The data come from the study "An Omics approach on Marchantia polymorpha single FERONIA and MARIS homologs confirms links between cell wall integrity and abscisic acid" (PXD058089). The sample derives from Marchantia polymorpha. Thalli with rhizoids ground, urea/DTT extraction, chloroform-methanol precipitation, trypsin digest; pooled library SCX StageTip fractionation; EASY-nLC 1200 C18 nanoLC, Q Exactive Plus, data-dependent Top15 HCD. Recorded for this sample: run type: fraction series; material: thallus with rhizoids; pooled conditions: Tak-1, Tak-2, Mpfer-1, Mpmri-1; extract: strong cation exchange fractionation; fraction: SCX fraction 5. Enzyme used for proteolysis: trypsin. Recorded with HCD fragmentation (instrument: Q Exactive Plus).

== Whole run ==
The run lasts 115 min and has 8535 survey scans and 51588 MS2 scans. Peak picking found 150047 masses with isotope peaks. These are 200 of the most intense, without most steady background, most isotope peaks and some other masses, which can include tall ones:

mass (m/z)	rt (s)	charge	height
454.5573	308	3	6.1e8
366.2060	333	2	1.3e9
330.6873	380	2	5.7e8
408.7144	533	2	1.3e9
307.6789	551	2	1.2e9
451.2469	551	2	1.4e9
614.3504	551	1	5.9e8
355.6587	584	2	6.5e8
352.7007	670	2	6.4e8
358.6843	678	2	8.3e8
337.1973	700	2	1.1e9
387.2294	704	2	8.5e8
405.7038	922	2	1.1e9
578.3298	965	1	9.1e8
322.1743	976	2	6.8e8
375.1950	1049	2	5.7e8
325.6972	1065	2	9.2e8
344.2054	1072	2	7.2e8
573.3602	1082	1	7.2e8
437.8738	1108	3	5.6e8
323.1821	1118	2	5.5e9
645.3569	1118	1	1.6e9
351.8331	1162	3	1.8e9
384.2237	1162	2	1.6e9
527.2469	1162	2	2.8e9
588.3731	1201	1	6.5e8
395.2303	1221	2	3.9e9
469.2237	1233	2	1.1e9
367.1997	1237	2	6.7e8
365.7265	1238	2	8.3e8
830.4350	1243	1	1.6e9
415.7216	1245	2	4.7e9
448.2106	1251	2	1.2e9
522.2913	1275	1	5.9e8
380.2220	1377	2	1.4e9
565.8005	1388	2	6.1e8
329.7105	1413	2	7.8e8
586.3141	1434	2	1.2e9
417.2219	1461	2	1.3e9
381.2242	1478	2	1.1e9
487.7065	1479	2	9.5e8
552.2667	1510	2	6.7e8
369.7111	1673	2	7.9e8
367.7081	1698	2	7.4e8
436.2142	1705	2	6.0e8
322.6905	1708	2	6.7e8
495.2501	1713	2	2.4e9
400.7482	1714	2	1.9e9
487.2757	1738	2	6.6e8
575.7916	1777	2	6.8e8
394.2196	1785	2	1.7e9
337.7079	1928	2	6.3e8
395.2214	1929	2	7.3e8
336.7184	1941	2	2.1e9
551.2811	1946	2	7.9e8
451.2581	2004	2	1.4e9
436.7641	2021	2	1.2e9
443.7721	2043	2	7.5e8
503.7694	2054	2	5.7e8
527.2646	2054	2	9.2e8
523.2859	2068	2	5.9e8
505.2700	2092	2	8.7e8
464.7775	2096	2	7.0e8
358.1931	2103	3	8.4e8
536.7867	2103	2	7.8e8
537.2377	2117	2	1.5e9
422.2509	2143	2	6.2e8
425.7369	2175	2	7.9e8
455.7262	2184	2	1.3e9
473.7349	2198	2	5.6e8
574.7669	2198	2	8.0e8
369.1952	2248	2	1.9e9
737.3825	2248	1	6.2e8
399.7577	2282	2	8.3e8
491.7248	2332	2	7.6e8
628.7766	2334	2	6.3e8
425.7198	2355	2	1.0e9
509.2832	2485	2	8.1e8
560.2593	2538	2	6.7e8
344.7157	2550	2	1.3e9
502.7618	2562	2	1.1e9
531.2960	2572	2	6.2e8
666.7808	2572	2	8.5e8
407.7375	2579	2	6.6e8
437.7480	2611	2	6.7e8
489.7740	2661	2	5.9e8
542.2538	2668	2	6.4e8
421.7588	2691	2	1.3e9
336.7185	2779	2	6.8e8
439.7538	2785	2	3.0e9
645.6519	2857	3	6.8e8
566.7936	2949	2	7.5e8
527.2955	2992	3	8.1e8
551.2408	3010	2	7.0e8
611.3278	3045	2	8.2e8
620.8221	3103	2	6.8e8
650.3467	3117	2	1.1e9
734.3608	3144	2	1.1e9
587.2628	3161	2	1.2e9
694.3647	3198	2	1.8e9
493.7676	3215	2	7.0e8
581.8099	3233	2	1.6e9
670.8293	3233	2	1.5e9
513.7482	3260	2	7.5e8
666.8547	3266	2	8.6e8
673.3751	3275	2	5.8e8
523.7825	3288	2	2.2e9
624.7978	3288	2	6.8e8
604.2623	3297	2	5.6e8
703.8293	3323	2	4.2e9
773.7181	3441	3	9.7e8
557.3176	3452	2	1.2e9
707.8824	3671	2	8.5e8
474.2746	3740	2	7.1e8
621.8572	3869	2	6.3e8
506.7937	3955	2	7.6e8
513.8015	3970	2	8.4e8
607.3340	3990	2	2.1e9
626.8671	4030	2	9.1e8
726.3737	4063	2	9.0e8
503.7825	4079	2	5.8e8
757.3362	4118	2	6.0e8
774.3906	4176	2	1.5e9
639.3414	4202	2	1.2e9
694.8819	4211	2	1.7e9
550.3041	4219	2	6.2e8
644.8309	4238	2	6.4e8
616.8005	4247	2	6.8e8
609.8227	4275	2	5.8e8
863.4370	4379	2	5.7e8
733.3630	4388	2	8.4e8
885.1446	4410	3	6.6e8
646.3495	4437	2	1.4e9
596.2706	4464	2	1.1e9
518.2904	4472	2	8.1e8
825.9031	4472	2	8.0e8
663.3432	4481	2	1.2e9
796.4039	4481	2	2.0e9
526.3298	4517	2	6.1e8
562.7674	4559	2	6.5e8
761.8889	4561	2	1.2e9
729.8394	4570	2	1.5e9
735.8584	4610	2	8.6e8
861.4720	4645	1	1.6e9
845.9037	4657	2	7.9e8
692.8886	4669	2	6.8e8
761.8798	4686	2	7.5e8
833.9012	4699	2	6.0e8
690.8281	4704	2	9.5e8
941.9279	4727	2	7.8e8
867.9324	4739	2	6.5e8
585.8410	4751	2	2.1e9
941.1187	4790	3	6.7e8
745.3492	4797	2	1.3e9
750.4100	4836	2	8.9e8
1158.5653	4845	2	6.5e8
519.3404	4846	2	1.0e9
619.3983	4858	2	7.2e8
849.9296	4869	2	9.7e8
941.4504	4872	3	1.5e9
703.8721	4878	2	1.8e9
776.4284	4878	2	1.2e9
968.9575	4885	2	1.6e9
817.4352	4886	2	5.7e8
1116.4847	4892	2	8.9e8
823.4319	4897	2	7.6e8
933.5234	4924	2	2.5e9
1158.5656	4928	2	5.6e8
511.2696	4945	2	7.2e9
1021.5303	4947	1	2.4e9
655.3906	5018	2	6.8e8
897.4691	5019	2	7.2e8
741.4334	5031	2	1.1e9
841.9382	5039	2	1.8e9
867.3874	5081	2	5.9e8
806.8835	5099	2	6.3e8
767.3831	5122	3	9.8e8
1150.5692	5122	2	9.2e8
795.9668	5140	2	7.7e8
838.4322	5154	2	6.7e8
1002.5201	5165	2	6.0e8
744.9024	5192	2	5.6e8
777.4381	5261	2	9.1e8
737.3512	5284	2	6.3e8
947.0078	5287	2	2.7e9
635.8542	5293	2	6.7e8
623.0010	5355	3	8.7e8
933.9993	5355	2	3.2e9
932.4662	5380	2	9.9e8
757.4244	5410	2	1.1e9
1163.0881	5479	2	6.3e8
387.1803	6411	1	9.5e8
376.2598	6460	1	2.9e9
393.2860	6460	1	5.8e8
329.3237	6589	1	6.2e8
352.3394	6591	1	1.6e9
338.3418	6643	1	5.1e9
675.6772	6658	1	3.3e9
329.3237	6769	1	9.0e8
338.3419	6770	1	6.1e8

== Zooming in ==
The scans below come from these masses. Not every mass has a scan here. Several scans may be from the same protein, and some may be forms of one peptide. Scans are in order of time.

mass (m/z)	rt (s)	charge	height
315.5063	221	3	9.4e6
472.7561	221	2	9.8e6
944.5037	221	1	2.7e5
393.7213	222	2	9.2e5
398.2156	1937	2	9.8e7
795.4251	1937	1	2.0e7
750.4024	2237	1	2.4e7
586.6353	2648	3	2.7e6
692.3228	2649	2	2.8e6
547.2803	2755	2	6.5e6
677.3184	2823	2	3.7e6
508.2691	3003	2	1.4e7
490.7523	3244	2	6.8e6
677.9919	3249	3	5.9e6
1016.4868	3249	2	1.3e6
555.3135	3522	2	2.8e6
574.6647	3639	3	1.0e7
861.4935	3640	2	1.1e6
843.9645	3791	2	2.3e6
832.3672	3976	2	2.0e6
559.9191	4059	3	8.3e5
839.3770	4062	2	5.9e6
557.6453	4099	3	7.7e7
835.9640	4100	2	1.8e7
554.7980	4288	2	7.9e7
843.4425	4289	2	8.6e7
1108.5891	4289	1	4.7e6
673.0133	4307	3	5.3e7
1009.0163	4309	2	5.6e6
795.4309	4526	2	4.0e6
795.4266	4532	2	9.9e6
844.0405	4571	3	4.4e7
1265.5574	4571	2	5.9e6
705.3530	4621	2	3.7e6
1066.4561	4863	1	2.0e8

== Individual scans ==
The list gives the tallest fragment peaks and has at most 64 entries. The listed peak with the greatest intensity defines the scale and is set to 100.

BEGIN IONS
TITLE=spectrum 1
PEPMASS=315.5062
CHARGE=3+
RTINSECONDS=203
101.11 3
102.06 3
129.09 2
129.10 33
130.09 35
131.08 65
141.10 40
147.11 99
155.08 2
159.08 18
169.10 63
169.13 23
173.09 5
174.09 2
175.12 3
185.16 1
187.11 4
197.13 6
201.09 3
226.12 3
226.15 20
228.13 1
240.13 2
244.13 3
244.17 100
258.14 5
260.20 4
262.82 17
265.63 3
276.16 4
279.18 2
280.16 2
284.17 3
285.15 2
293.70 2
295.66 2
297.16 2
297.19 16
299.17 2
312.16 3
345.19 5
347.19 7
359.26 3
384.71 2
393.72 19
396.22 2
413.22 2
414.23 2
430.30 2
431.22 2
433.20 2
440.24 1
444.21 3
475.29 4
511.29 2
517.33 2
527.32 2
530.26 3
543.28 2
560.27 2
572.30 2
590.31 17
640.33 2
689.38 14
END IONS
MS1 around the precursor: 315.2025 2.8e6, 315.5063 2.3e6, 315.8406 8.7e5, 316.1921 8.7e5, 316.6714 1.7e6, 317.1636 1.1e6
Peak assignments: {"y1": 147.11, "y2": 276.16, "y3": 347.19, "y4": 475.29, "y5": 590.31, "y5²⁺": 295.66, "y6": 689.38, "y6²⁺": 345.19, "y7²⁺": 393.72, "y7³⁺": 262.82, "b2": 159.08, "y1-H2O": 129.10, "y1-NH3": 130.09, "y2-H2O": 258.14, "y5-H2O": 572.30, "y7-H2O²⁺": 384.71, "a2": 131.08, "a3": 228.13, "int AP-CO": 141.10, "int AP": 169.10, "int PV-CO": 169.13, "int AE-CO": 173.09, "int PV": 197.13, "int AE": 201.09, "int DK": 244.13, "int PVD": 312.16, "int VDKA": 414.23, "int DKAE": 444.21, "int PVDKA": 511.29, "int PVDKAE": 640.33, "immonium K": 101.11, "immonium E": 102.06}
Proposed peptide: SAPVDKAEK (prob. 99%)
From: Protein disulfide-isomerase (Mp_3g15650, A0AAF6B162)

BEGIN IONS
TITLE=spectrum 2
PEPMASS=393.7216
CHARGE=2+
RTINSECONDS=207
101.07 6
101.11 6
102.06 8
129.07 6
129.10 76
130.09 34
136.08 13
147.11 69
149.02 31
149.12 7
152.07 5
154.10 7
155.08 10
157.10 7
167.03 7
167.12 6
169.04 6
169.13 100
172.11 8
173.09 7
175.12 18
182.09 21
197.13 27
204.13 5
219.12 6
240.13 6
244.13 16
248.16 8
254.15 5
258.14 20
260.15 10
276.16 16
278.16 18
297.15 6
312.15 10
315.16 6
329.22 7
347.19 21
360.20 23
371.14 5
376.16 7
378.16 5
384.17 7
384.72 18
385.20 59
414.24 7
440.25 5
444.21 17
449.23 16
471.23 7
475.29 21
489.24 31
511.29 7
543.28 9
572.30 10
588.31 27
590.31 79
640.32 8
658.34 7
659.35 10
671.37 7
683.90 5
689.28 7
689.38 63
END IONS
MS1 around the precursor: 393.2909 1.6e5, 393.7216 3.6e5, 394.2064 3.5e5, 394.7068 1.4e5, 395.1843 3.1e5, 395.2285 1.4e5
Relative to scan 1, the neutral mass is about 158.07 Da lighter. The two peak together, so the shorter may have broken off the longer in the ion source. Shared peaks include that scan's y1, y2, y3, y4, y5 and y6.
Peak assignments: {"y1": 147.11, "y2": 276.16, "y3": 347.19, "y4": 475.29, "y5": 590.31, "y6": 689.38, "b2": 197.13, "b3": 312.15, "b4": 440.25, "b5": 511.29, "b6": 640.32, "y1-H2O": 129.10, "y1-NH3": 130.09, "y2-H2O": 258.14, "y5-H2O": 572.30, "y6-H2O": 671.37, "a2": 169.13, "precursor-H2O²⁺": 384.72, "int DK": 244.13, "int DKA": 315.16, "int VDKA": 414.24, "int DKAE": 444.21, "immonium K": 101.11, "immonium E": 102.06}
Proposed peptide: PVDKAEK (prob. 99%)
From: Protein disulfide-isomerase (Mp_3g15650, A0AAF6B162)

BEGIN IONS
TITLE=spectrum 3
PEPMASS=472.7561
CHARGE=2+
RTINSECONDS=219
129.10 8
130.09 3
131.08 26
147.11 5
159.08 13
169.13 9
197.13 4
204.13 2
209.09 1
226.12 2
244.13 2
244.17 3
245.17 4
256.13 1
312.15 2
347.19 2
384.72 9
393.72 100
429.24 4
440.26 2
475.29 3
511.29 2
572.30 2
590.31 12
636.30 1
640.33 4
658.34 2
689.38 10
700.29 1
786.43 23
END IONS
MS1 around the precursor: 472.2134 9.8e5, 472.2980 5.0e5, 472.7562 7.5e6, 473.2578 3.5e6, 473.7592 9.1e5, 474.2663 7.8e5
Same neutral mass as scan 1, at another charge and at about the same time. Shared peaks include scan 1's b2, y1, y3, y4, y5, y6 and y7²⁺.
Peak assignments: {"y1": 147.11, "y3": 347.19, "y4": 475.29, "y5": 590.31, "y6": 689.38, "y7": 786.43, "y7²⁺": 393.72, "y8²⁺": 429.24, "b2": 159.08, "b3": 256.13, "y1-H2O": 129.10, "y1-NH3": 130.09, "y5-H2O": 572.30, "y7-H2O²⁺": 384.72, "a2": 131.08, "int PV-CO": 169.13, "int PV": 197.13, "int DK": 244.13, "int PVD": 312.15, "int PVDKA": 511.29, "int PVDKAE": 640.33}
Proposed peptide: SAPVDKAEK (prob. 99%)
From: Protein disulfide-isomerase (Mp_3g15650, A0AAF6B162)

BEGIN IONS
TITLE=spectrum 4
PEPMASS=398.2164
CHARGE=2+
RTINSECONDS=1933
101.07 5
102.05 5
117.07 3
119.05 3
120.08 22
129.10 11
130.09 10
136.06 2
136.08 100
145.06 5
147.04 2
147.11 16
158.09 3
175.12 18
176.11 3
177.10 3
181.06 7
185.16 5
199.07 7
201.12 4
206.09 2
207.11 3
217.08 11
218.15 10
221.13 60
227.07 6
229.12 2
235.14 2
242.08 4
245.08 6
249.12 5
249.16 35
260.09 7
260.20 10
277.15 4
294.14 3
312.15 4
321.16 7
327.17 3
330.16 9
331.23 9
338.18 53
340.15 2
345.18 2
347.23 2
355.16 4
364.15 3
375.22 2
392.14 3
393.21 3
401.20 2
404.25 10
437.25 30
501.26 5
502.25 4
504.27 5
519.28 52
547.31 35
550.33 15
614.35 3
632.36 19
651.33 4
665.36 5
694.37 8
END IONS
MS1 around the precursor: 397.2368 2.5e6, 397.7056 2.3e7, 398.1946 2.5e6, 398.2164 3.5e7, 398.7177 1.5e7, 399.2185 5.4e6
Peak assignments: {"y1": 147.11, "y2": 218.15, "y3": 331.23, "y5": 547.31, "y6": 694.37, "b2": 249.12, "y1-H2O": 129.10, "y1-NH3": 130.09, "y2-NH3": 201.12, "a2": 221.13, "int SEL-H2O": 312.15, "int SEL": 330.16, "int FSE": 364.15, "int SELA": 401.20, "immonium E": 102.05, "immonium F": 120.08}
Proposed peptide: TFSELAK (prob. 95%)
From: Protein disulfide-isomerase (Mp_3g15650, A0AAF6B162)

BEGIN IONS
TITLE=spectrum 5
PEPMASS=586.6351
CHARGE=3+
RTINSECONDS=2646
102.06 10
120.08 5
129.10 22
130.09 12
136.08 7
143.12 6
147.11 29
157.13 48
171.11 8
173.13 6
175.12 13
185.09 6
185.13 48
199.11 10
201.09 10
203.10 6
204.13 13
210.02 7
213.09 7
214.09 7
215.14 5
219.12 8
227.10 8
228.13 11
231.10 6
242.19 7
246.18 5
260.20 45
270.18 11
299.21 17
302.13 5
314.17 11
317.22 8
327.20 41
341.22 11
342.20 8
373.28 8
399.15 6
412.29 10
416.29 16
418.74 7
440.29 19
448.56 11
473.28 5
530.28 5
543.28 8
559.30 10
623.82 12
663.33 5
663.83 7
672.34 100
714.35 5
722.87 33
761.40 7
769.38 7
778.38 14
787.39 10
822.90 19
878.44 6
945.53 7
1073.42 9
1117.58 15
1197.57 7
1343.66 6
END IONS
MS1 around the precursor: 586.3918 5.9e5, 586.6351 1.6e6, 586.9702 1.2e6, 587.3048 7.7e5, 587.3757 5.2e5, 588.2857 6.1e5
Peak assignments: {"y1": 147.11, "y2": 260.20, "y3": 373.28, "y8": 945.53, "y8²⁺": 473.28, "y10": 1117.58, "y10²⁺": 559.30, "y11²⁺": 623.82, "y12²⁺": 672.34, "y13²⁺": 722.87, "y14²⁺": 787.39, "y15²⁺": 822.90, "b2": 185.13, "b3": 314.17, "y1-H2O": 129.10, "y1-NH3": 130.09, "y2-H2O": 242.19, "y12-H2O²⁺": 663.33, "y12-NH3²⁺": 663.83, "y13-NH3²⁺": 714.35, "y14-H2O²⁺": 778.38, "a2": 157.13, "int TP-CO": 171.11, "int TP": 199.11, "int AE": 201.09, "int ET-CO": 203.10, "int ET-H2O": 213.09, "int PE": 227.10, "int ET": 231.10, "int AET": 302.13, "int DLL": 342.20, "int PEGD": 399.15, "immonium E": 102.06}
Proposed peptide: LAETPEGDNSQKDLLK (prob. 99%)
From: Protein disulfide-isomerase (Mp_3g15650, A0AAF6B162)

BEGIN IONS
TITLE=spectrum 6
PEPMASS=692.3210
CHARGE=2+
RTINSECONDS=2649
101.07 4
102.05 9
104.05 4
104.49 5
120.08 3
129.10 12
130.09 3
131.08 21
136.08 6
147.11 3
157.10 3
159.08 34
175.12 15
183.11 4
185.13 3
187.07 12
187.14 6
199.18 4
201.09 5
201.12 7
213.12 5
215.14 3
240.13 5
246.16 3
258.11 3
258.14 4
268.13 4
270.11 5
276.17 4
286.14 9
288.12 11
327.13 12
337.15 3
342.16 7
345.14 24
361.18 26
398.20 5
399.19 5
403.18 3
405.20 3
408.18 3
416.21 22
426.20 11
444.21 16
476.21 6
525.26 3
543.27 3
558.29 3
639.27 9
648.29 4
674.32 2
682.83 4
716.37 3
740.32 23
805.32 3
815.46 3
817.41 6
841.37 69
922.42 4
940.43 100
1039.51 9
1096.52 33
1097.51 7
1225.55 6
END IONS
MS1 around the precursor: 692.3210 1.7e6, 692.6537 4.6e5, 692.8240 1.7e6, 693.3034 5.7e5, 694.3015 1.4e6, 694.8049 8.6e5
Peak assignments: {"y1": 175.12, "y3": 361.18, "y4": 476.21, "y5": 639.27, "y6": 740.32, "y7": 841.37, "y8": 940.43, "y9": 1039.51, "y10": 1096.52, "b2": 159.08, "b3": 288.12, "b4": 345.14, "b5": 444.21, "b6": 543.27, "y8-H2O": 922.42, "b3-H2O": 270.11, "b4-H2O": 327.13, "b5-H2O": 426.20, "b6-H2O": 525.26, "a2": 131.08, "a5": 416.21, "int GV-CO": 129.10, "int GV": 157.10, "int VT-H2O": 183.11, "int EG": 187.07, "int AE": 201.09, "int VT": 201.12, "int AEG": 258.11, "int EGV-H2O": 268.13, "int EGV": 286.14, "immonium E": 102.05, "immonium Y": 136.08}
Proposed peptide: SAEGVVTTYDGER (prob. 99%)
From: Protein disulfide-isomerase (Mp_3g15650, A0AAF6B162)

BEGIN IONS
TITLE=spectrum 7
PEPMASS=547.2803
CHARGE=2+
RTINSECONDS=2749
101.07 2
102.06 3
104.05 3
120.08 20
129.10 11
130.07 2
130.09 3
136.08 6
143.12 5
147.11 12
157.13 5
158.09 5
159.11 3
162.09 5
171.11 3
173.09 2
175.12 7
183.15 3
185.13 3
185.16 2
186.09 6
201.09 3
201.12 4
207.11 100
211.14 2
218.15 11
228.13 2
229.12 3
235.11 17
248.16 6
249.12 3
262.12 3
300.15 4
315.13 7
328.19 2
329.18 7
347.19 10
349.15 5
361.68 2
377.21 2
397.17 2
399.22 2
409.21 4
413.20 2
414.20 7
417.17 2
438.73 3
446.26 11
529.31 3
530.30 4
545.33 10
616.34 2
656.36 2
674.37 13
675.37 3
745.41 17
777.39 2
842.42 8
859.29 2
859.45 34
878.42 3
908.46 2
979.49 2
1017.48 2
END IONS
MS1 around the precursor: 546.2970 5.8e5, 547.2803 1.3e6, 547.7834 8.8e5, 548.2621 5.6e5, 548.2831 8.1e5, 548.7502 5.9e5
Peak assignments: {"y1": 147.11, "y2": 218.15, "y3": 347.19, "y4": 446.26, "y5": 545.33, "y6": 674.37, "y7": 745.41, "y8": 859.45, "b2": 235.11, "b3": 349.15, "y1-H2O": 129.10, "y1-NH3": 130.09, "y2-NH3": 201.12, "y3-H2O": 329.18, "y6-H2O": 656.36, "y8-NH3": 842.42, "a2": 207.11, "int NA-CO": 158.09, "int AE-CO": 173.09, "int NA": 186.09, "int AE": 201.09, "int EV": 229.12, "int FN": 262.12, "int AEV": 300.15, "int NAE": 315.13, "int EVV": 328.19, "int AEVV": 399.22, "int NAEV": 414.20, "immonium E": 102.06, "immonium F": 120.08}
Proposed peptide: SFNAEVVEAK (prob. 99%)
From: Protein disulfide-isomerase (Mp_3g15650, A0AAF6B162)

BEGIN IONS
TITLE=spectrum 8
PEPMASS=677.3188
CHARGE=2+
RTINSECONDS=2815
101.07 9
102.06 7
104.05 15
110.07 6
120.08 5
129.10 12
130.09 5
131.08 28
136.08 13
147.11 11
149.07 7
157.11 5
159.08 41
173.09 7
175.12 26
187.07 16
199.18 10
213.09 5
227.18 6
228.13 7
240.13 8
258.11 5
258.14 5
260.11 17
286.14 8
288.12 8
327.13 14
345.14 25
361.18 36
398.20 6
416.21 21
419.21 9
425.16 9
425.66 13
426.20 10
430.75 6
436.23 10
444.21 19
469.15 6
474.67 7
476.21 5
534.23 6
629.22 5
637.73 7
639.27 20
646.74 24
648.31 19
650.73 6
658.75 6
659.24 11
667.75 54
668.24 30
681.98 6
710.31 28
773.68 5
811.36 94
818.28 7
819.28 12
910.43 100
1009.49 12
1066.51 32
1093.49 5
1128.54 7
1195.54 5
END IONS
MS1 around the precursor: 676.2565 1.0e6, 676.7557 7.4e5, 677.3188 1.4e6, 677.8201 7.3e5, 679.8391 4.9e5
Peak assignments: {"y1": 175.12, "y3": 361.18, "y4": 476.21, "y5": 639.27, "y6": 710.31, "y7": 811.36, "y8": 910.43, "y9": 1009.49, "y10": 1066.51, "b2": 159.08, "b3": 288.12, "b4": 345.14, "b5": 444.21, "y1-H2O": 157.11, "b4-H2O": 327.13, "b5-H2O": 426.20, "a2": 131.08, "a5": 416.21, "int TA": 173.09, "int EG": 187.07, "int AEG": 258.11, "int EGV": 286.14, "immonium E": 102.06, "immonium Y": 136.08}
Proposed peptide: SAEGVVTAYDGER (prob. 99%)
From: a variant or close relative of Protein disulfide-isomerase (Mp_3g15650, A0AAF6B162)

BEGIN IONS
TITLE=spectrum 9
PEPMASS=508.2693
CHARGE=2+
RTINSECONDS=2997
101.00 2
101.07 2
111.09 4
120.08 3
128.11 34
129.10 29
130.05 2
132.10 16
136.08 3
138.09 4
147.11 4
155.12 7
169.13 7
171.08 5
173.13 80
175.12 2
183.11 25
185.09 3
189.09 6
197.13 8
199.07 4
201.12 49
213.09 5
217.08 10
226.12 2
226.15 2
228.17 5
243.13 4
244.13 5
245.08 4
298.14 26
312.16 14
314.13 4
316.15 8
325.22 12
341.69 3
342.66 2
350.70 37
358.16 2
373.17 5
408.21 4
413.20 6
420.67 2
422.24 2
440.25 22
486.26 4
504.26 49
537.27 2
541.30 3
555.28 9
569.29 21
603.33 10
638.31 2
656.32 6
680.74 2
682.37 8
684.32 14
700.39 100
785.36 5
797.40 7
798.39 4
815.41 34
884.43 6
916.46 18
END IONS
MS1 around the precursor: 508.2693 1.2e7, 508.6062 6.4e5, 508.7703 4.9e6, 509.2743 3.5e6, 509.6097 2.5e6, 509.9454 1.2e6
Peak assignments: {"y1": 132.10, "y4": 504.26, "y5": 603.33, "y6": 700.39, "y6²⁺": 350.70, "y7": 815.41, "y7²⁺": 408.21, "y8": 916.46, "b2": 201.12, "b3": 316.15, "b4": 413.20, "b8": 884.43, "y2-H2O": 243.13, "y3-H2O": 358.16, "y4-H2O": 486.26, "y6-H2O": 682.37, "y6-H2O²⁺": 341.69, "y7-H2O": 797.40, "y7-NH3": 798.39, "b2-H2O": 183.11, "b3-H2O": 298.14, "a2": 173.13, "int PV-CO": 169.13, "int DP-CO": 185.09, "int TD-CO": 189.09, "int PV": 197.13, "int TD-H2O": 199.07, "int DP": 213.09, "int TD": 217.08, "int VK": 228.17, "int KD": 244.13, "int DE": 245.08, "int DPV": 312.16, "int TDP": 314.13, "int PVK": 325.22, "int KDE": 373.17, "int DPVK": 440.25, "int PVKDE": 569.29}
Proposed peptide: VTDPVKDEL (prob. 99%)
From: Protein disulfide-isomerase (Mp_3g15650, A0AAF6B162)

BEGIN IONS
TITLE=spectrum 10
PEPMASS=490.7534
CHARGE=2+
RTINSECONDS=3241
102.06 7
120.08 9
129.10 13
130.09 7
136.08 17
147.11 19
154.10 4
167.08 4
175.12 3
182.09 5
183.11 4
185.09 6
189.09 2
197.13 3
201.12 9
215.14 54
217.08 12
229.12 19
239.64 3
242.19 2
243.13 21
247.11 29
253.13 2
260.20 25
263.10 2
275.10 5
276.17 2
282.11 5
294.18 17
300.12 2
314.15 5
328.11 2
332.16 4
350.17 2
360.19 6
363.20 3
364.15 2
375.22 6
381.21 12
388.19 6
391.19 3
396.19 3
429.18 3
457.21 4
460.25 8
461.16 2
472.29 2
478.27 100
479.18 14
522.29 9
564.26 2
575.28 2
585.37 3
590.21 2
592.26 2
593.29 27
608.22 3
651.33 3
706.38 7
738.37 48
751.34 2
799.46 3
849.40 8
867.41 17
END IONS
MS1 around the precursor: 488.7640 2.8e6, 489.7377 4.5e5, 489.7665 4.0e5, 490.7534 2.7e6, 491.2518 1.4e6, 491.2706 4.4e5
Peak assignments: {"y1": 147.11, "y2": 260.20, "y3": 375.22, "y4": 522.29, "y5": 651.33, "y6": 738.37, "y7": 867.41, "b2": 243.13, "y1-H2O": 129.10, "y1-NH3": 130.09, "y2-H2O": 242.19, "y7-H2O": 849.40, "a2": 215.14, "int SEF": 364.15, "int SEFD": 479.18, "immonium E": 102.06, "immonium F": 120.08}
Proposed peptide: LESEFDIK (prob. 90%)
From: a variant or close relative of Protein disulfide-isomerase (Mp_3g15650, A0AAF6B162)

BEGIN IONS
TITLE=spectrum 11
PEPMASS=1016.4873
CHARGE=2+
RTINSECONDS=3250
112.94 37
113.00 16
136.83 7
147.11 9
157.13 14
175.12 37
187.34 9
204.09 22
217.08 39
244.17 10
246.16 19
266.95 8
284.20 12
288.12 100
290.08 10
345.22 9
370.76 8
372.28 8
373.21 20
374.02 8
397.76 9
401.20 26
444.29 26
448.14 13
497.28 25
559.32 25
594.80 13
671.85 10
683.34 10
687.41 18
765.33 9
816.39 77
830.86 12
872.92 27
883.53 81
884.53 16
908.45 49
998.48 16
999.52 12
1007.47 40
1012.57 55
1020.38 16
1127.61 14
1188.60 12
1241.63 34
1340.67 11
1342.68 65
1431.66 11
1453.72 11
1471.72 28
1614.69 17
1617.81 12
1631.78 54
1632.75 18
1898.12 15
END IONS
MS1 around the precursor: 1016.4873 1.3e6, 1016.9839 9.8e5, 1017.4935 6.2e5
Peak assignments: {"y1": 175.12, "y2": 246.16, "y3": 345.22, "y4": 444.29, "y5": 559.32, "y6": 687.41, "y8": 883.53, "y9": 1012.57, "y10": 1127.61, "y11": 1241.63, "y12": 1342.68, "y12²⁺": 671.85, "y13": 1471.72, "y14": 1631.78, "y14²⁺": 816.39, "y15²⁺": 872.92, "y16²⁺": 908.45, "b2": 217.08, "b3": 288.12, "b4": 401.20, "b9": 1020.38, "y13-H2O": 1453.72, "a4": 373.21, "precursor-H2O²⁺": 1007.47, "int C(cam)E": 290.08}
Proposed peptide: SEAIC(cam)ETNDEPVKDVVAR (prob. 99%)
From: a variant or close relative of Protein disulfide-isomerase (Mp_3g15650, A0AAF6B162)

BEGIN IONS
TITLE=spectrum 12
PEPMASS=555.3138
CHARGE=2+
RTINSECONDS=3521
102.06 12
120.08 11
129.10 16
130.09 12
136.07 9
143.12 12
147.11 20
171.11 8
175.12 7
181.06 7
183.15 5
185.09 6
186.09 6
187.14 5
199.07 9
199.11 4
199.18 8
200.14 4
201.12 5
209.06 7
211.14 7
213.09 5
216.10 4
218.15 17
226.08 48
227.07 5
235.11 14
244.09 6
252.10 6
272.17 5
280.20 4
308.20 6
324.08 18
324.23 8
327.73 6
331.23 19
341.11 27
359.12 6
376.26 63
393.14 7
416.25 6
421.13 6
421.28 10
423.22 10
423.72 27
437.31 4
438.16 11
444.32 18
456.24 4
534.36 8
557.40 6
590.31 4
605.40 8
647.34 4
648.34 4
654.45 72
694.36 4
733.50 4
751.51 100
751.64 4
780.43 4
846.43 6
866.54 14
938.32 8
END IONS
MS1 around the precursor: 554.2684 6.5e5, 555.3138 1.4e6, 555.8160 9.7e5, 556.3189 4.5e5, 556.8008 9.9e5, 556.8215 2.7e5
Peak assignments: {"y1": 147.11, "y2": 218.15, "y3": 331.23, "y4": 444.32, "y5": 557.40, "y6": 654.45, "y6²⁺": 327.73, "y7": 751.51, "y7²⁺": 376.26, "y8": 866.54, "b2": 244.09, "b3": 359.12, "y1-H2O": 129.10, "y1-NH3": 130.09, "y2-H2O": 200.14, "y2-NH3": 201.12, "b2-H2O": 226.08, "b2-NH3": 227.07, "b3-H2O": 341.11, "b4-H2O": 438.16, "a1": 102.06, "a2": 216.10, "int PI-CO": 183.15, "int DP-CO": 185.09, "int PI": 211.14, "int DP": 213.09, "int PPI": 308.20, "int PII": 324.23, "int PPII": 421.28, "int DPPI": 423.22, "int PIIL": 437.31, "int PPIIL": 534.36, "int PPIILA": 605.40}
Proposed peptide: ENDPPIILAK (prob. 99%)
From: Protein disulfide-isomerase (Mp_3g15650, A0AAF6B162)

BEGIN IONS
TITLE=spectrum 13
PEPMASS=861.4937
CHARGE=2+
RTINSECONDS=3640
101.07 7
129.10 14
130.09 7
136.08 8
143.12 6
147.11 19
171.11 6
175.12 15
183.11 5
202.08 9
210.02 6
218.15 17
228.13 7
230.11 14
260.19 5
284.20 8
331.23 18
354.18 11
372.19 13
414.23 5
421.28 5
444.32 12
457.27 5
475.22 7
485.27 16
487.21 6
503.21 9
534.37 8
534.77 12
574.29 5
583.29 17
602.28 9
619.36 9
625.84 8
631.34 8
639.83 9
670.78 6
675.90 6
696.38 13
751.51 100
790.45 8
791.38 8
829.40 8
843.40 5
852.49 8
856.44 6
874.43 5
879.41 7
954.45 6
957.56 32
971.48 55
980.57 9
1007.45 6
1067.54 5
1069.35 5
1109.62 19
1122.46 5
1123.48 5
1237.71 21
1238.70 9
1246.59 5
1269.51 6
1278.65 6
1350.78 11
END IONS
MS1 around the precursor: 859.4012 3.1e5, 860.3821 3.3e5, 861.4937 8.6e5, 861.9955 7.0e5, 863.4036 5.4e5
Against scan 12, the neutral mass is about 612.36 Da heavier. Shared peaks include that scan's y1, y2, y3, y4 and y7. Shifted by that mass: that scan's b2 to 856.44 (b8 here), b3 to 971.48 (b9 here).
Peak assignments: {"y1": 147.11, "y2": 218.15, "y3": 331.23, "y4": 444.32, "y7": 751.51, "y9": 980.57, "y10": 1109.62, "y11": 1237.71, "y11²⁺": 619.36, "y12²⁺": 675.90, "y14²⁺": 790.45, "b4": 372.19, "b5": 485.27, "b8": 856.44, "b9": 971.48, "b10²⁺": 534.77, "b11²⁺": 583.29, "b12": 1278.65, "b12²⁺": 639.83, "b13²⁺": 696.38, "y1-H2O": 129.10, "y1-NH3": 130.09, "b4-H2O": 354.18, "b9-NH3": 954.45, "b11-H2O²⁺": 574.29, "precursor-H2O²⁺": 852.49, "int TQ": 230.11, "int ATQL": 414.23, "int PPII": 421.28, "int KEND": 487.21, "int PPIIL": 534.37, "immonium Q": 101.07}
Proposed peptide: AATQLKENDPPIILAK (prob. 99%)
From: Protein disulfide-isomerase (Mp_3g15650, A0AAF6B162)

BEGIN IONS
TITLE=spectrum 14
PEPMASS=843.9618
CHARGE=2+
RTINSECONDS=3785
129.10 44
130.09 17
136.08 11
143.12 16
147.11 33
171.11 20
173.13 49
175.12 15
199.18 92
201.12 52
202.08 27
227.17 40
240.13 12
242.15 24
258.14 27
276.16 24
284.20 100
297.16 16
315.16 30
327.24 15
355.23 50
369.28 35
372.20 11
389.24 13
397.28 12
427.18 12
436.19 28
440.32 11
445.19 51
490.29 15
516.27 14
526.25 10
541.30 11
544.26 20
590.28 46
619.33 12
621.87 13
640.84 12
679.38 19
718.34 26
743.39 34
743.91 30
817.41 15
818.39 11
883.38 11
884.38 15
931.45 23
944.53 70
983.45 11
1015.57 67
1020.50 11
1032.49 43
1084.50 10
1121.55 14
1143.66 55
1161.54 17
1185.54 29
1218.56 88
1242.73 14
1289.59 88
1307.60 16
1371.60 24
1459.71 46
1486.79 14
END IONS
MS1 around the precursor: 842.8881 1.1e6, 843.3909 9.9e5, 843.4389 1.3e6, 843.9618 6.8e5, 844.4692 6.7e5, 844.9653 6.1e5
Peak assignments: {"y1": 147.11, "y2": 276.16, "y3": 389.24, "y4": 490.29, "y5": 619.33, "y8": 944.53, "y9": 1015.57, "y10": 1143.66, "y11": 1242.73, "y11²⁺": 621.87, "y12²⁺": 679.38, "y13": 1486.79, "y13²⁺": 743.91, "b2": 201.12, "b4": 445.19, "b5": 544.26, "b7": 743.39, "b7²⁺": 372.20, "y1-H2O": 129.10, "y1-NH3": 130.09, "y2-H2O": 258.14, "b4-H2O": 427.18, "b5-H2O": 526.25, "b12-H2O²⁺": 640.84, "a2": 173.13, "a5": 516.27}
Proposed peptide: TVEDVKAP(ox)VIETIEK (prob. 70%); or anything else (prob. 30%)
From: Protein disulfide-isomerase (Mp_3g15650, A0AAF6B162), if the peptide is right

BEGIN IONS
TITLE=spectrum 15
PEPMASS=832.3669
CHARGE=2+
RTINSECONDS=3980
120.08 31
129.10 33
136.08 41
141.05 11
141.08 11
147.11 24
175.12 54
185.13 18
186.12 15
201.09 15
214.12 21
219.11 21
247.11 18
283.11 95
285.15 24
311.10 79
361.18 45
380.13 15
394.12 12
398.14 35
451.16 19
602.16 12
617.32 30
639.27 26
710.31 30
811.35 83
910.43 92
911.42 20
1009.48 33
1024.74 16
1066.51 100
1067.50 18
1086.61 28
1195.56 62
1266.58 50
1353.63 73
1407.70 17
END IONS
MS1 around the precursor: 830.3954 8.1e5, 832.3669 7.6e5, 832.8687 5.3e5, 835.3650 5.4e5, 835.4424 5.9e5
Against scan 8, the neutral mass is about 310.10 Da heavier. Recurring here: that scan's y1, y3, y5, y6, y7, y8, y9 and y10.
Peak assignments: {"y1": 175.12, "y3": 361.18, "y5": 639.27, "y6": 710.31, "y7": 811.35, "y8": 910.43, "y9": 1009.48, "y10": 1066.51, "y11": 1195.56, "y12": 1266.58, "y13": 1353.63, "b2": 311.10, "b3": 398.14, "b2-CH4SO": 247.11, "b3-H2O": 380.13, "b4-H2O": 451.16, "a2": 283.11, "int AE": 201.09, "immonium Y": 136.08}
Proposed peptide: M(ox)YSAEGVVTAYDGER (prob. 99%)
From: a variant or close relative of Protein disulfide-isomerase (Mp_3g15650, A0AAF6B162)

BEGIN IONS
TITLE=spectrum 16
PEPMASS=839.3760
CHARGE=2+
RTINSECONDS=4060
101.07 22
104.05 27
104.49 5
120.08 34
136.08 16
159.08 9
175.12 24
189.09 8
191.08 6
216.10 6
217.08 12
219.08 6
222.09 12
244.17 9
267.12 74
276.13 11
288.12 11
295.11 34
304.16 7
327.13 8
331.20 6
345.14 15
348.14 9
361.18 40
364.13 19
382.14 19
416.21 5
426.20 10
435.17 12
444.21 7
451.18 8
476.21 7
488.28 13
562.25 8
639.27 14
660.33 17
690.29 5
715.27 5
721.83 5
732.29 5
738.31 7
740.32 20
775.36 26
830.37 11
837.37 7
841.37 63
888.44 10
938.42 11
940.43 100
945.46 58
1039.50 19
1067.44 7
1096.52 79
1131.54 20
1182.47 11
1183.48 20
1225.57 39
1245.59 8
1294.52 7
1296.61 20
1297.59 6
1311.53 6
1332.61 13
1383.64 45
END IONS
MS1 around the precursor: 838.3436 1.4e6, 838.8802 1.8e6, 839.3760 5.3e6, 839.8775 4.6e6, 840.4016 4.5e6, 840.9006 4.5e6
Compared with scan 6, this peptide measures about 294.11 Da heavier. Recurring here: scan 6's y3, y4, y5, y6, y7, y8, y9 and y10. Shifted by that mass: scan 6's b5 to 738.31 (b7 here).
Peak assignments: {"y1": 175.12, "y2": 304.16, "y3": 361.18, "y4": 476.21, "y5": 639.27, "y6": 740.32, "y7": 841.37, "y8": 940.43, "y9": 1039.50, "y10": 1096.52, "y11": 1225.57, "y12": 1296.61, "y13": 1383.64, "b2": 295.11, "b3": 382.14, "b7": 738.31, "b3-H2O": 364.13, "b4-H2O": 435.17, "a2": 267.12, "precursor-H2O²⁺": 830.37, "int SA": 159.08, "int SAE": 288.12, "int SAEG": 345.14, "int YSAE": 451.18, "immonium M": 104.05, "immonium Y": 136.08}
Proposed peptide: MYSAEGVVTTYDGER (prob. 99%)
From: Protein disulfide-isomerase (Mp_3g15650, A0AAF6B162)

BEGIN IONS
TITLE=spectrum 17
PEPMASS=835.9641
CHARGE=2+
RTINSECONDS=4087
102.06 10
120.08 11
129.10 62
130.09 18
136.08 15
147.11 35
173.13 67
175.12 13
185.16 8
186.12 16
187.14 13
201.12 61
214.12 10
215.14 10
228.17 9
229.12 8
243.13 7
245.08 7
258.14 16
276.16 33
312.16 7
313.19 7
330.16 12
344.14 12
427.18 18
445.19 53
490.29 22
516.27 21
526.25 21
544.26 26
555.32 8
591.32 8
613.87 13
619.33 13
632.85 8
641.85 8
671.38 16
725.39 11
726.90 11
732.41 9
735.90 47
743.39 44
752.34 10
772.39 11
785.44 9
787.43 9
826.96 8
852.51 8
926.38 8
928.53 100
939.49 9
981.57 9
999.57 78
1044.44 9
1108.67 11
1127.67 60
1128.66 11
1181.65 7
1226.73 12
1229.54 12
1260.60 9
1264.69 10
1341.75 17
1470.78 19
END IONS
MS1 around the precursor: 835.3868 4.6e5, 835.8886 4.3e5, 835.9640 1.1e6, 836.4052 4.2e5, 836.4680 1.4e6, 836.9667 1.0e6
Peak assignments: {"y1": 147.11, "y2": 276.16, "y4": 490.29, "y5": 619.33, "y6": 732.41, "y8": 928.53, "y9": 999.57, "y10": 1127.67, "y11": 1226.73, "y11²⁺": 613.87, "y12": 1341.75, "y12²⁺": 671.38, "y13²⁺": 735.90, "y14²⁺": 785.44, "b2": 201.12, "b3": 330.16, "b4": 445.19, "b5": 544.26, "b7": 743.39, "b11": 1181.65, "b11²⁺": 591.32, "b12²⁺": 641.85, "y1-H2O": 129.10, "y1-NH3": 130.09, "y2-H2O": 258.14, "y9-H2O": 981.57, "y13-H2O²⁺": 726.90, "b3-H2O": 312.16, "b4-H2O": 427.18, "b5-H2O": 526.25, "b7-H2O": 725.39, "b12-H2O": 1264.69, "b12-H2O²⁺": 632.85, "a2": 173.13, "a5": 516.27, "precursor-H2O²⁺": 826.96, "int TI-CO": 187.14, "int TI": 215.14, "int VK": 228.17, "int VE": 229.12, "int IE": 243.13, "int ED": 245.08, "int VED": 344.14, "immonium E": 102.06}
Proposed peptide: TVEDVKAPVIETIEK (prob. 99%)
From: Protein disulfide-isomerase (Mp_3g15650, A0AAF6B162)

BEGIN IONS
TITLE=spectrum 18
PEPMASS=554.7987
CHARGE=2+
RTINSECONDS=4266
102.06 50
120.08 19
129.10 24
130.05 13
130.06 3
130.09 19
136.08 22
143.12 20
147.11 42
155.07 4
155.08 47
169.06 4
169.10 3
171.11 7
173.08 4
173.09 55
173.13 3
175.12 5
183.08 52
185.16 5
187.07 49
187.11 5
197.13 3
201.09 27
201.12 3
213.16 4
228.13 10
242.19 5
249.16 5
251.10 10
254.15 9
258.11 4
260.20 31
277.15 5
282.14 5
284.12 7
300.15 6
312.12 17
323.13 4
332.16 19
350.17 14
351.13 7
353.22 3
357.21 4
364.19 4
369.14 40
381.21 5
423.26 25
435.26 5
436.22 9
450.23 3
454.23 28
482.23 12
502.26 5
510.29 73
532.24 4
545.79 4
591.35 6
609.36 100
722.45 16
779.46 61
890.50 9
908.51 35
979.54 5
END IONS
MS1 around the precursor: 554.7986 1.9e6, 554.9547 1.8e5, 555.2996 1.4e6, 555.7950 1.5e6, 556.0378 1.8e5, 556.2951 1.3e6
Peak assignments: {"y1": 147.11, "y2": 260.20, "y3": 423.26, "y4": 510.29, "y5": 609.36, "y6": 722.45, "y7": 779.46, "y8": 908.51, "y9": 979.54, "b2": 201.09, "y1-H2O": 129.10, "y1-NH3": 130.09, "y2-H2O": 242.19, "y5-H2O": 591.35, "y8-H2O": 890.50, "b2-H2O": 183.08, "b3-H2O": 312.12, "b4-H2O": 369.14, "b5-H2O": 482.23, "a1": 102.06, "a2": 173.09, "precursor-H2O²⁺": 545.79, "int GI-CO": 143.12, "int EG-H2O": 169.06, "int VS-H2O": 169.10, "int GI": 171.11, "int IV-CO": 185.16, "int EG": 187.07, "int VS": 187.11, "int IV": 213.16, "int YL-CO": 249.16, "int SY": 251.10, "int AEG": 258.11, "int YL": 277.15, "int EGI-H2O": 282.14, "int EGI": 300.15, "int VSY-H2O": 332.16, "int VSY": 350.17, "int GIVS": 357.21, "int SYL": 364.19, "immonium Y": 136.08}
Proposed peptide: EAEGIVSYLK (prob. 99%)
From: Protein disulfide-isomerase (Mp_3g15650, A0AAF6B162)

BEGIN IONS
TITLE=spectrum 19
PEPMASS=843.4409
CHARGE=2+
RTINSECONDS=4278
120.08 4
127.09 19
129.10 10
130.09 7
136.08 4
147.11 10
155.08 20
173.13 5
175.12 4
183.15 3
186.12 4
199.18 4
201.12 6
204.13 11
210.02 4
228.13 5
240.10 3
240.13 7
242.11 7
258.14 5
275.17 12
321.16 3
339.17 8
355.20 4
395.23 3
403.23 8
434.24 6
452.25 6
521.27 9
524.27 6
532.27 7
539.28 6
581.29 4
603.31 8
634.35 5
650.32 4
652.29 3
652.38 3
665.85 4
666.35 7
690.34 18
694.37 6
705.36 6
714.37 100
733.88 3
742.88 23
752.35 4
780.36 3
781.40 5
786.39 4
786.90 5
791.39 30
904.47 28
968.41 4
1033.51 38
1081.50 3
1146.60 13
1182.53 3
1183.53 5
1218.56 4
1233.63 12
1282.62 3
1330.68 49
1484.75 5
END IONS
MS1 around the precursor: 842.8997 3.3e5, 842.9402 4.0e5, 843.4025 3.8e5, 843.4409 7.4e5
Peak assignments: {"y1": 147.11, "y2": 204.13, "y3": 275.17, "y4": 403.23, "y5": 532.27, "y6": 603.31, "y7": 690.34, "y8": 791.39, "y9": 904.47, "y10": 1033.51, "y11": 1146.60, "y12": 1233.63, "y13": 1330.68, "y13²⁺": 665.85, "y14²⁺": 714.37, "y15": 1484.75, "y15²⁺": 742.88, "y16²⁺": 786.39, "b2": 201.12, "b3": 258.14, "b4": 355.20, "b5": 452.25, "b6": 539.28, "b8": 781.40, "y1-H2O": 129.10, "y1-NH3": 130.09, "y2-H2O": 186.12, "y14-H2O²⁺": 705.36, "y15-H2O²⁺": 733.88, "b3-H2O": 240.13, "b5-H2O": 434.24, "b6-H2O": 521.27, "b7-H2O": 634.35, "a2": 173.13, "int GP-CO": 127.09, "int GP": 155.08, "int SGP": 242.11, "int SGPP": 339.17, "int PPSL": 395.23, "int PPSLE": 524.27, "y13²⁺ isotope": 666.35, "y16²⁺ isotope": 786.90}
Proposed peptide: ISGPPSLELTSAEQAGK isolated at M+1 (prob. 99%)
From: Protein disulfide-isomerase (Mp_3g15650, A0AAF6B162)

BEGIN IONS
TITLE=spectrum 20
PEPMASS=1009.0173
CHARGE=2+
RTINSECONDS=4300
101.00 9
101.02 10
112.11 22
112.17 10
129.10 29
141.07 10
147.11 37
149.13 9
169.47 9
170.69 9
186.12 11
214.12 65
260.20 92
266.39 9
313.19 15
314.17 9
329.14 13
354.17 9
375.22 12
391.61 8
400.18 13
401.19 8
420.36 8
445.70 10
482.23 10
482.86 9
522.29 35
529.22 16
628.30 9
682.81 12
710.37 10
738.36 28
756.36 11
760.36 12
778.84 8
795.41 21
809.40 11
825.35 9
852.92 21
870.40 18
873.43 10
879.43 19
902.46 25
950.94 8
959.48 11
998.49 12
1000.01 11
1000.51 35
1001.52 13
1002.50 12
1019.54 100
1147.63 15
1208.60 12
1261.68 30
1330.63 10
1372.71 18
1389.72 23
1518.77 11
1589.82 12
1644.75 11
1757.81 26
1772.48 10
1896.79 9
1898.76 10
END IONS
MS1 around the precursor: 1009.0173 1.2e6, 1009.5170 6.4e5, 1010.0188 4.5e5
Peak assignments: {"y1": 147.11, "y2": 260.20, "y3": 375.22, "y4": 522.29, "y6": 738.36, "y7": 809.40, "y9": 1019.54, "y10": 1147.63, "y11": 1261.68, "y12": 1389.72, "y13": 1518.77, "y14": 1589.82, "y14²⁺": 795.41, "y15²⁺": 852.92, "y16²⁺": 902.46, "y17²⁺": 959.48, "b2": 214.12, "b3": 313.19, "b6": 628.30, "b7": 756.36, "b8": 870.40, "b9": 998.49, "b16": 1757.81, "b16²⁺": 879.43, "y1-H2O": 129.10, "y9-H2O": 1001.52, "y9-NH3": 1002.50, "y12-NH3": 1372.71, "b5-NH3": 482.23, "a2": 186.12, "precursor-H2O²⁺": 1000.01, "precursor-NH3²⁺": 1000.51, "int NVD": 329.14, "int NVDA": 400.18}
Proposed peptide: VNVDAEQNKPLASEFDIK (prob. 99%)
From: Protein disulfide-isomerase (Mp_3g15650, A0AAF6B162)

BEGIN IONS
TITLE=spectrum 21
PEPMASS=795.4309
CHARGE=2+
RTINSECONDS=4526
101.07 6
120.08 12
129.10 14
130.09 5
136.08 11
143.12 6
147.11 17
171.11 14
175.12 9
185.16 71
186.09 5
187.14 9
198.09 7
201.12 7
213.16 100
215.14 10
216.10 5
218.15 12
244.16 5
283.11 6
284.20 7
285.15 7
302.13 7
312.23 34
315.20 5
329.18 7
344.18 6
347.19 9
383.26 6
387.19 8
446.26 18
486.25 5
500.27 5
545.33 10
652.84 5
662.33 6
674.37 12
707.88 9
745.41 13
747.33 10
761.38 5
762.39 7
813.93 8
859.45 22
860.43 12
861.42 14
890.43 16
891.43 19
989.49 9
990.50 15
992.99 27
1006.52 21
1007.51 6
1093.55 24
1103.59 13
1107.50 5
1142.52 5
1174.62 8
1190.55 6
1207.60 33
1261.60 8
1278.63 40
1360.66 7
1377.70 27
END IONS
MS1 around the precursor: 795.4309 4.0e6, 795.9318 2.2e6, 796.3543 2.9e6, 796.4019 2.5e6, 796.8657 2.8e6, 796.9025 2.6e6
Against scan 7, the neutral mass is about 496.30 Da heavier. Recurring here: scan 7's y1, y2, y3, y4, y5, y6, y7 and y8.
Peak assignments: {"y1": 147.11, "y2": 218.15, "y3": 347.19, "y4": 446.26, "y5": 545.33, "y6": 674.37, "y7": 745.41, "y8": 859.45, "y9": 1006.52, "y10": 1093.55, "y11": 1207.60, "y12": 1278.63, "y13": 1377.70, "b2": 213.16, "b3": 312.23, "b4": 383.26, "y1-H2O": 129.10, "y1-NH3": 130.09, "y2-NH3": 201.12, "y3-H2O": 329.18, "y9-NH3": 989.49, "y11-NH3": 1190.55, "y12-NH3": 1261.60, "y13-NH3": 1360.66, "a2": 185.16, "int VA-CO": 143.12, "int VA": 171.11, "int AN": 186.09, "int IVA": 284.20, "int VAN": 285.15, "immonium F": 120.08}
Proposed peptide: VIVANSFNAEVVEAK (prob. 99%)
From: Protein disulfide-isomerase (Mp_3g15650, A0AAF6B162)
Looks chimeric with: VSDLALVESANINSR [z=2] - y1 175.12, b3 302.13, b5 486.25, y7 761.38, y8 890.43

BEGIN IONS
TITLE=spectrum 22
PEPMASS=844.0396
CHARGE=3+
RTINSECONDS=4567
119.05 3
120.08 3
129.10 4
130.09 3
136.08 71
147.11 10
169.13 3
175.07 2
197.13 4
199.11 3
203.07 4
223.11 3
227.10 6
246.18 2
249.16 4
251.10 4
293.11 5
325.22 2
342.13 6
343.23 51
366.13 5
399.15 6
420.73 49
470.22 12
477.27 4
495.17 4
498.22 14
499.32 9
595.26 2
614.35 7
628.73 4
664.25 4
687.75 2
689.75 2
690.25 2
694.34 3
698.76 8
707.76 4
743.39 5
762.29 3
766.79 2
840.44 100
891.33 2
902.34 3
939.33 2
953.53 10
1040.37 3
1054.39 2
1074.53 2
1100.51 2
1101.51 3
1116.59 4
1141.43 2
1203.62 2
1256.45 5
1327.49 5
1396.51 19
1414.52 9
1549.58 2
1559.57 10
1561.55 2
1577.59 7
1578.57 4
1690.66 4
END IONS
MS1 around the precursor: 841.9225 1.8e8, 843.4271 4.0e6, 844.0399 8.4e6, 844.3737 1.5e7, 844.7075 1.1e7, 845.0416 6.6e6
Peak assignments: {"y1": 147.11, "y2": 246.18, "y3": 343.23, "y5": 499.32, "y6": 614.35, "y7": 743.39, "y8": 840.44, "y8²⁺": 420.73, "y9": 953.53, "y9²⁺": 477.27, "y10": 1116.59, "y11": 1203.62, "b2": 203.07, "b3": 366.13, "b4": 495.17, "b7": 939.33, "b8": 1040.37, "b9": 1141.43, "b10": 1256.45, "b10²⁺": 628.73, "b11": 1327.49, "b11²⁺": 664.25, "b12": 1414.52, "b12²⁺": 707.76, "b13": 1577.59, "b14": 1690.66, "y1-H2O": 129.10, "y1-NH3": 130.09, "y3-H2O": 325.22, "b12-H2O": 1396.51, "b12-H2O²⁺": 698.76, "b13-H2O": 1559.57, "a2": 175.07, "a13": 1549.58, "int VP-CO": 169.13, "int VP": 197.13, "int PE-CO": 199.11, "int SY-CO": 223.11, "int PE": 227.10, "int SY": 251.10, "int YE": 293.11, "int PED": 342.13, "int PEDG": 399.15, "int PEDGV": 498.22, "immonium F": 120.08, "immonium Y": 136.08}
Proposed peptide: SDYEFC(cam)HTTDASYIPEDGVPVK (prob. 99%)
From: Protein disulfide-isomerase (Mp_3g15650, A0AAF6B162)

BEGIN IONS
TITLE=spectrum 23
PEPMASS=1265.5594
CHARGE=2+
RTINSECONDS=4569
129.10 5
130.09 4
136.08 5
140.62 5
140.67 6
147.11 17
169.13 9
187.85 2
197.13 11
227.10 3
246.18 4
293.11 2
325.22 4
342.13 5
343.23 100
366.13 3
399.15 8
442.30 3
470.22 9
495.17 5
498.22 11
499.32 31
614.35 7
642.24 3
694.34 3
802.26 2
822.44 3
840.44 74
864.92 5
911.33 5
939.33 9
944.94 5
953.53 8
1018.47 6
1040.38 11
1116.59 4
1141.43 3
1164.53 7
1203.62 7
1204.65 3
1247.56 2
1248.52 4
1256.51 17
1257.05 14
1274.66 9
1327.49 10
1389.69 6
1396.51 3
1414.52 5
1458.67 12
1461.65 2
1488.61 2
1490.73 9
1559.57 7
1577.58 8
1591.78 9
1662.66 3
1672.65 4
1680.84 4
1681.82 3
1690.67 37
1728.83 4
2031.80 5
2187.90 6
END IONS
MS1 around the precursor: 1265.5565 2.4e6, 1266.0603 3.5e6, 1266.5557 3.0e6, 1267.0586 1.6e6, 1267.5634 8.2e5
The same neutral mass as scan 22, at another charge and at about the same time. Recurring here: that scan's y2, y3, y5, y6, y8, y9, y10 and y11.
Peak assignments: {"y1": 147.11, "y2": 246.18, "y3": 343.23, "y4": 442.30, "y5": 499.32, "y6": 614.35, "y8": 840.44, "y9": 953.53, "y10": 1116.59, "y11": 1203.62, "y12": 1274.66, "y13": 1389.69, "y14": 1490.73, "y15": 1591.78, "y16": 1728.83, "y16²⁺": 864.92, "y17²⁺": 944.94, "y18²⁺": 1018.47, "y20²⁺": 1164.53, "b3": 366.13, "b4": 495.17, "b5": 642.24, "b6": 802.26, "b7": 939.33, "b8": 1040.38, "b9": 1141.43, "b11": 1327.49, "b12": 1414.52, "b13": 1577.58, "b14": 1690.67, "b17": 2031.80, "b19": 2187.90, "y1-H2O": 129.10, "y1-NH3": 130.09, "y3-H2O": 325.22, "y8-H2O": 822.44, "b12-H2O": 1396.51, "b13-H2O": 1559.57, "b14-H2O": 1672.65, "a7": 911.33, "a14": 1662.66, "precursor-NH3²⁺": 1257.05, "int VP-CO": 169.13, "int VP": 197.13, "int PE": 227.10, "int YE": 293.11, "int PED": 342.13, "int PEDG": 399.15, "int PEDGV": 498.22, "immonium Y": 136.08}
Proposed peptide: SDYEFC(cam)HTTDASYIPEDGVPVK (prob. 99%)
From: Protein disulfide-isomerase (Mp_3g15650, A0AAF6B162)

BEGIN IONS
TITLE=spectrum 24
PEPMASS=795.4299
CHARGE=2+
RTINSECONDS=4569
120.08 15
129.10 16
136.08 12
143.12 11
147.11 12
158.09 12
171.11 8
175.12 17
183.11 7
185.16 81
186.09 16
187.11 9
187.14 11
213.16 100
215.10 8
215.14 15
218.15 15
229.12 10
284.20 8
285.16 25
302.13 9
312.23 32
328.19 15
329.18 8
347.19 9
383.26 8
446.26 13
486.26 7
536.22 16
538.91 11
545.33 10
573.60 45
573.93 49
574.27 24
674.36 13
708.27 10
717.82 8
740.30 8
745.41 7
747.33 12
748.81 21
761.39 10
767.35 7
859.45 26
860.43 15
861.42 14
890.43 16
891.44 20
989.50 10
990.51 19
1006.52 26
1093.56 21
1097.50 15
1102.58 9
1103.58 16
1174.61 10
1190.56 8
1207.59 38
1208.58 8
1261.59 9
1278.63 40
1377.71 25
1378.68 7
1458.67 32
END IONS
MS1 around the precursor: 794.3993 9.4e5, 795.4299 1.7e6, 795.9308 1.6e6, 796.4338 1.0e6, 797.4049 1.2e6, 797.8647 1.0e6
Same precursor as scan 21. Recurring here: scan 21's y6, y7, y8, y9, y10, y11, y12 and y13.
Peak assignments: {"y1": 147.11, "y2": 218.15, "y3": 347.19, "y4": 446.26, "y5": 545.33, "y6": 674.36, "y7": 745.41, "y8": 859.45, "y9": 1006.52, "y10": 1093.56, "y11": 1207.59, "y12": 1278.63, "y13": 1377.71, "b2": 213.16, "b3": 312.23, "b4": 383.26, "y1-H2O": 129.10, "y3-H2O": 329.18, "y9-NH3": 989.50, "y11-NH3": 1190.56, "y12-NH3": 1261.59, "a2": 185.16, "int VA-CO": 143.12, "int AN-CO": 158.09, "int VA": 171.11, "int AN": 186.09, "int EV": 229.12, "int IVA": 284.20, "int VAN": 285.16, "int EVV": 328.19, "immonium F": 120.08}
Proposed peptide: VIVANSFNAEVVEAK (prob. 99%)
From: Protein disulfide-isomerase (Mp_3g15650, A0AAF6B162)
Looks chimeric with: VSDLALVESANINSR [z=2] - y1 175.12, b2 187.11, b3 302.13, b5 486.26, y7 761.39, y8 890.43, y10 1102.58

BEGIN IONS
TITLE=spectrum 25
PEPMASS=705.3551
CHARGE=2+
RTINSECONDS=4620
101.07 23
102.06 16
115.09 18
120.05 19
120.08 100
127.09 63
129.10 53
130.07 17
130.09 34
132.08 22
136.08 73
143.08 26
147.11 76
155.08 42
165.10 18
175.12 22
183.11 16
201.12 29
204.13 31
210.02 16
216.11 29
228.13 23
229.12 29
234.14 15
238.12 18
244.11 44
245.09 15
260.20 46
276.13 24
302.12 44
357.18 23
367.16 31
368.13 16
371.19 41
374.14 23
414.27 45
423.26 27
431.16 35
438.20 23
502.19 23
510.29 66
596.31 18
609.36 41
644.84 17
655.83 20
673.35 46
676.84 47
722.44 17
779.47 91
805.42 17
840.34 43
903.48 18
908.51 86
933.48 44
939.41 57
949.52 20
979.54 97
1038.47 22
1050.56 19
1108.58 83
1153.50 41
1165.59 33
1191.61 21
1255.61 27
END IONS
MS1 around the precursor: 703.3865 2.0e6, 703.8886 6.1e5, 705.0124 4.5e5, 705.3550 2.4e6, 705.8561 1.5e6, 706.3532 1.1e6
Relative to scan 18, this peptide measures about 301.11 Da heavier. Shared peaks include that scan's y2, y3, y4, y5, y6, y7, y8 and y9. Moved by the same mass: that scan's b2 to 502.19 (b5 here).
Peak assignments: {"y1": 147.11, "y2": 260.20, "y3": 423.26, "y4": 510.29, "y5": 609.36, "y6": 722.44, "y7": 779.47, "y8": 908.51, "y9": 979.54, "y10": 1108.58, "y11": 1255.61, "y12²⁺": 676.84, "b2": 155.08, "b3": 302.12, "b4": 431.16, "b5": 502.19, "y1-H2O": 129.10, "y1-NH3": 130.09, "y12-CH4SO²⁺": 644.84, "b3-CH4SO": 238.12, "b4-CH4SO": 367.16, "b5-CH4SO": 438.20, "a2": 127.09, "precursor-CH4SO²⁺": 673.35, "int PM(ox)": 245.09, "int AEGI": 371.19, "int PM(ox)E": 374.14, "immonium E": 102.06, "immonium Y": 136.08}
Proposed peptide: GPM(ox)EAEGIVSYLK (prob. 99%)
From: a variant or close relative of Protein disulfide-isomerase (Mp_3g15650, A0AAF6B162)

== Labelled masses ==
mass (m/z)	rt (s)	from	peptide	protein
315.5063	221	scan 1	SAPVDKAEK	Protein disulfide-isomerase (A0AAF6B162)
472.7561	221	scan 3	SAPVDKAEK	Protein disulfide-isomerase (A0AAF6B162)
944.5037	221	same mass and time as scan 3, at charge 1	SAPVDKAEK	Protein disulfide-isomerase (A0AAF6B162)
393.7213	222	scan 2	PVDKAEK	Protein disulfide-isomerase (A0AAF6B162)
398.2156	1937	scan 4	TFSELAK	Protein disulfide-isomerase (A0AAF6B162)
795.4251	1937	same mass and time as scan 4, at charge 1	TFSELAK	Protein disulfide-isomerase (A0AAF6B162)
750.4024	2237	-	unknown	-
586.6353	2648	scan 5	LAETPEGDNSQKDLLK	Protein disulfide-isomerase (A0AAF6B162)
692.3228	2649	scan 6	SAEGVVTTYDGER	Protein disulfide-isomerase (A0AAF6B162)
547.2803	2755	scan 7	SFNAEVVEAK	Protein disulfide-isomerase (A0AAF6B162)
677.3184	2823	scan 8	SAEGVVTAYDGER	a variant or close relative of Protein disulfide-isomerase (A0AAF6B162)
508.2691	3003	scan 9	VTDPVKDEL	Protein disulfide-isomerase (A0AAF6B162)
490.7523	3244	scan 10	LESEFDIK	a variant or close relative of Protein disulfide-isomerase (A0AAF6B162)
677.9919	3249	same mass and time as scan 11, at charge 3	SEAIC(cam)ETNDEPVKDVVAR	a variant or close relative of Protein disulfide-isomerase (A0AAF6B162)
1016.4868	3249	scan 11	SEAIC(cam)ETNDEPVKDVVAR	a variant or close relative of Protein disulfide-isomerase (A0AAF6B162)
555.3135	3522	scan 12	ENDPPIILAK	Protein disulfide-isomerase (A0AAF6B162)
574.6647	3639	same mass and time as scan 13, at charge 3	AATQLKENDPPIILAK	Protein disulfide-isomerase (A0AAF6B162)
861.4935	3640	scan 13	AATQLKENDPPIILAK	Protein disulfide-isomerase (A0AAF6B162)
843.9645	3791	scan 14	TVEDVKAP(ox)VIETIEK (uncertain)	Protein disulfide-isomerase (A0AAF6B162), if the peptide is right
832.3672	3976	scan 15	M(ox)YSAEGVVTAYDGER	a variant or close relative of Protein disulfide-isomerase (A0AAF6B162)
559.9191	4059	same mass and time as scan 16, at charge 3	MYSAEGVVTTYDGER	Protein disulfide-isomerase (A0AAF6B162)
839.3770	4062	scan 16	MYSAEGVVTTYDGER	Protein disulfide-isomerase (A0AAF6B162)
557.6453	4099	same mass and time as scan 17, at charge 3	TVEDVKAPVIETIEK	Protein disulfide-isomerase (A0AAF6B162)
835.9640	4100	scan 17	TVEDVKAPVIETIEK	Protein disulfide-isomerase (A0AAF6B162)
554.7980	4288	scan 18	EAEGIVSYLK	Protein disulfide-isomerase (A0AAF6B162)
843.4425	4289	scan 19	ISGPPSLELTSAEQAGK isolated at M+1	Protein disulfide-isomerase (A0AAF6B162)
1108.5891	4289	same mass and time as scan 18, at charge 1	EAEGIVSYLK	Protein disulfide-isomerase (A0AAF6B162)
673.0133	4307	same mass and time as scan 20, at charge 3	VNVDAEQNKPLASEFDIK	Protein disulfide-isomerase (A0AAF6B162)
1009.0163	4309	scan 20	VNVDAEQNKPLASEFDIK	Protein disulfide-isomerase (A0AAF6B162)
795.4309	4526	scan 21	VIVANSFNAEVVEAK	Protein disulfide-isomerase (A0AAF6B162)
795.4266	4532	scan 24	VIVANSFNAEVVEAK	Protein disulfide-isomerase (A0AAF6B162)
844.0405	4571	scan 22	SDYEFC(cam)HTTDASYIPEDGVPVK	Protein disulfide-isomerase (A0AAF6B162)
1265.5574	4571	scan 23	SDYEFC(cam)HTTDASYIPEDGVPVK	Protein disulfide-isomerase (A0AAF6B162)
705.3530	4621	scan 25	GPM(ox)EAEGIVSYLK	a variant or close relative of Protein disulfide-isomerase (A0AAF6B162)
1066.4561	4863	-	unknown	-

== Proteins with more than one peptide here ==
- Scans 1, 2, 3, 4, 5, 6, 7, 8, 9, 10, 11, 12, 13, 15, 16, 17, 18, 19, 20, 21, 22, 23, 24 and 25: 21 peptides of Protein disulfide-isomerase (Mp_3g15650, A0AAF6B162) or of its close relatives. Scan 14 may belong here too.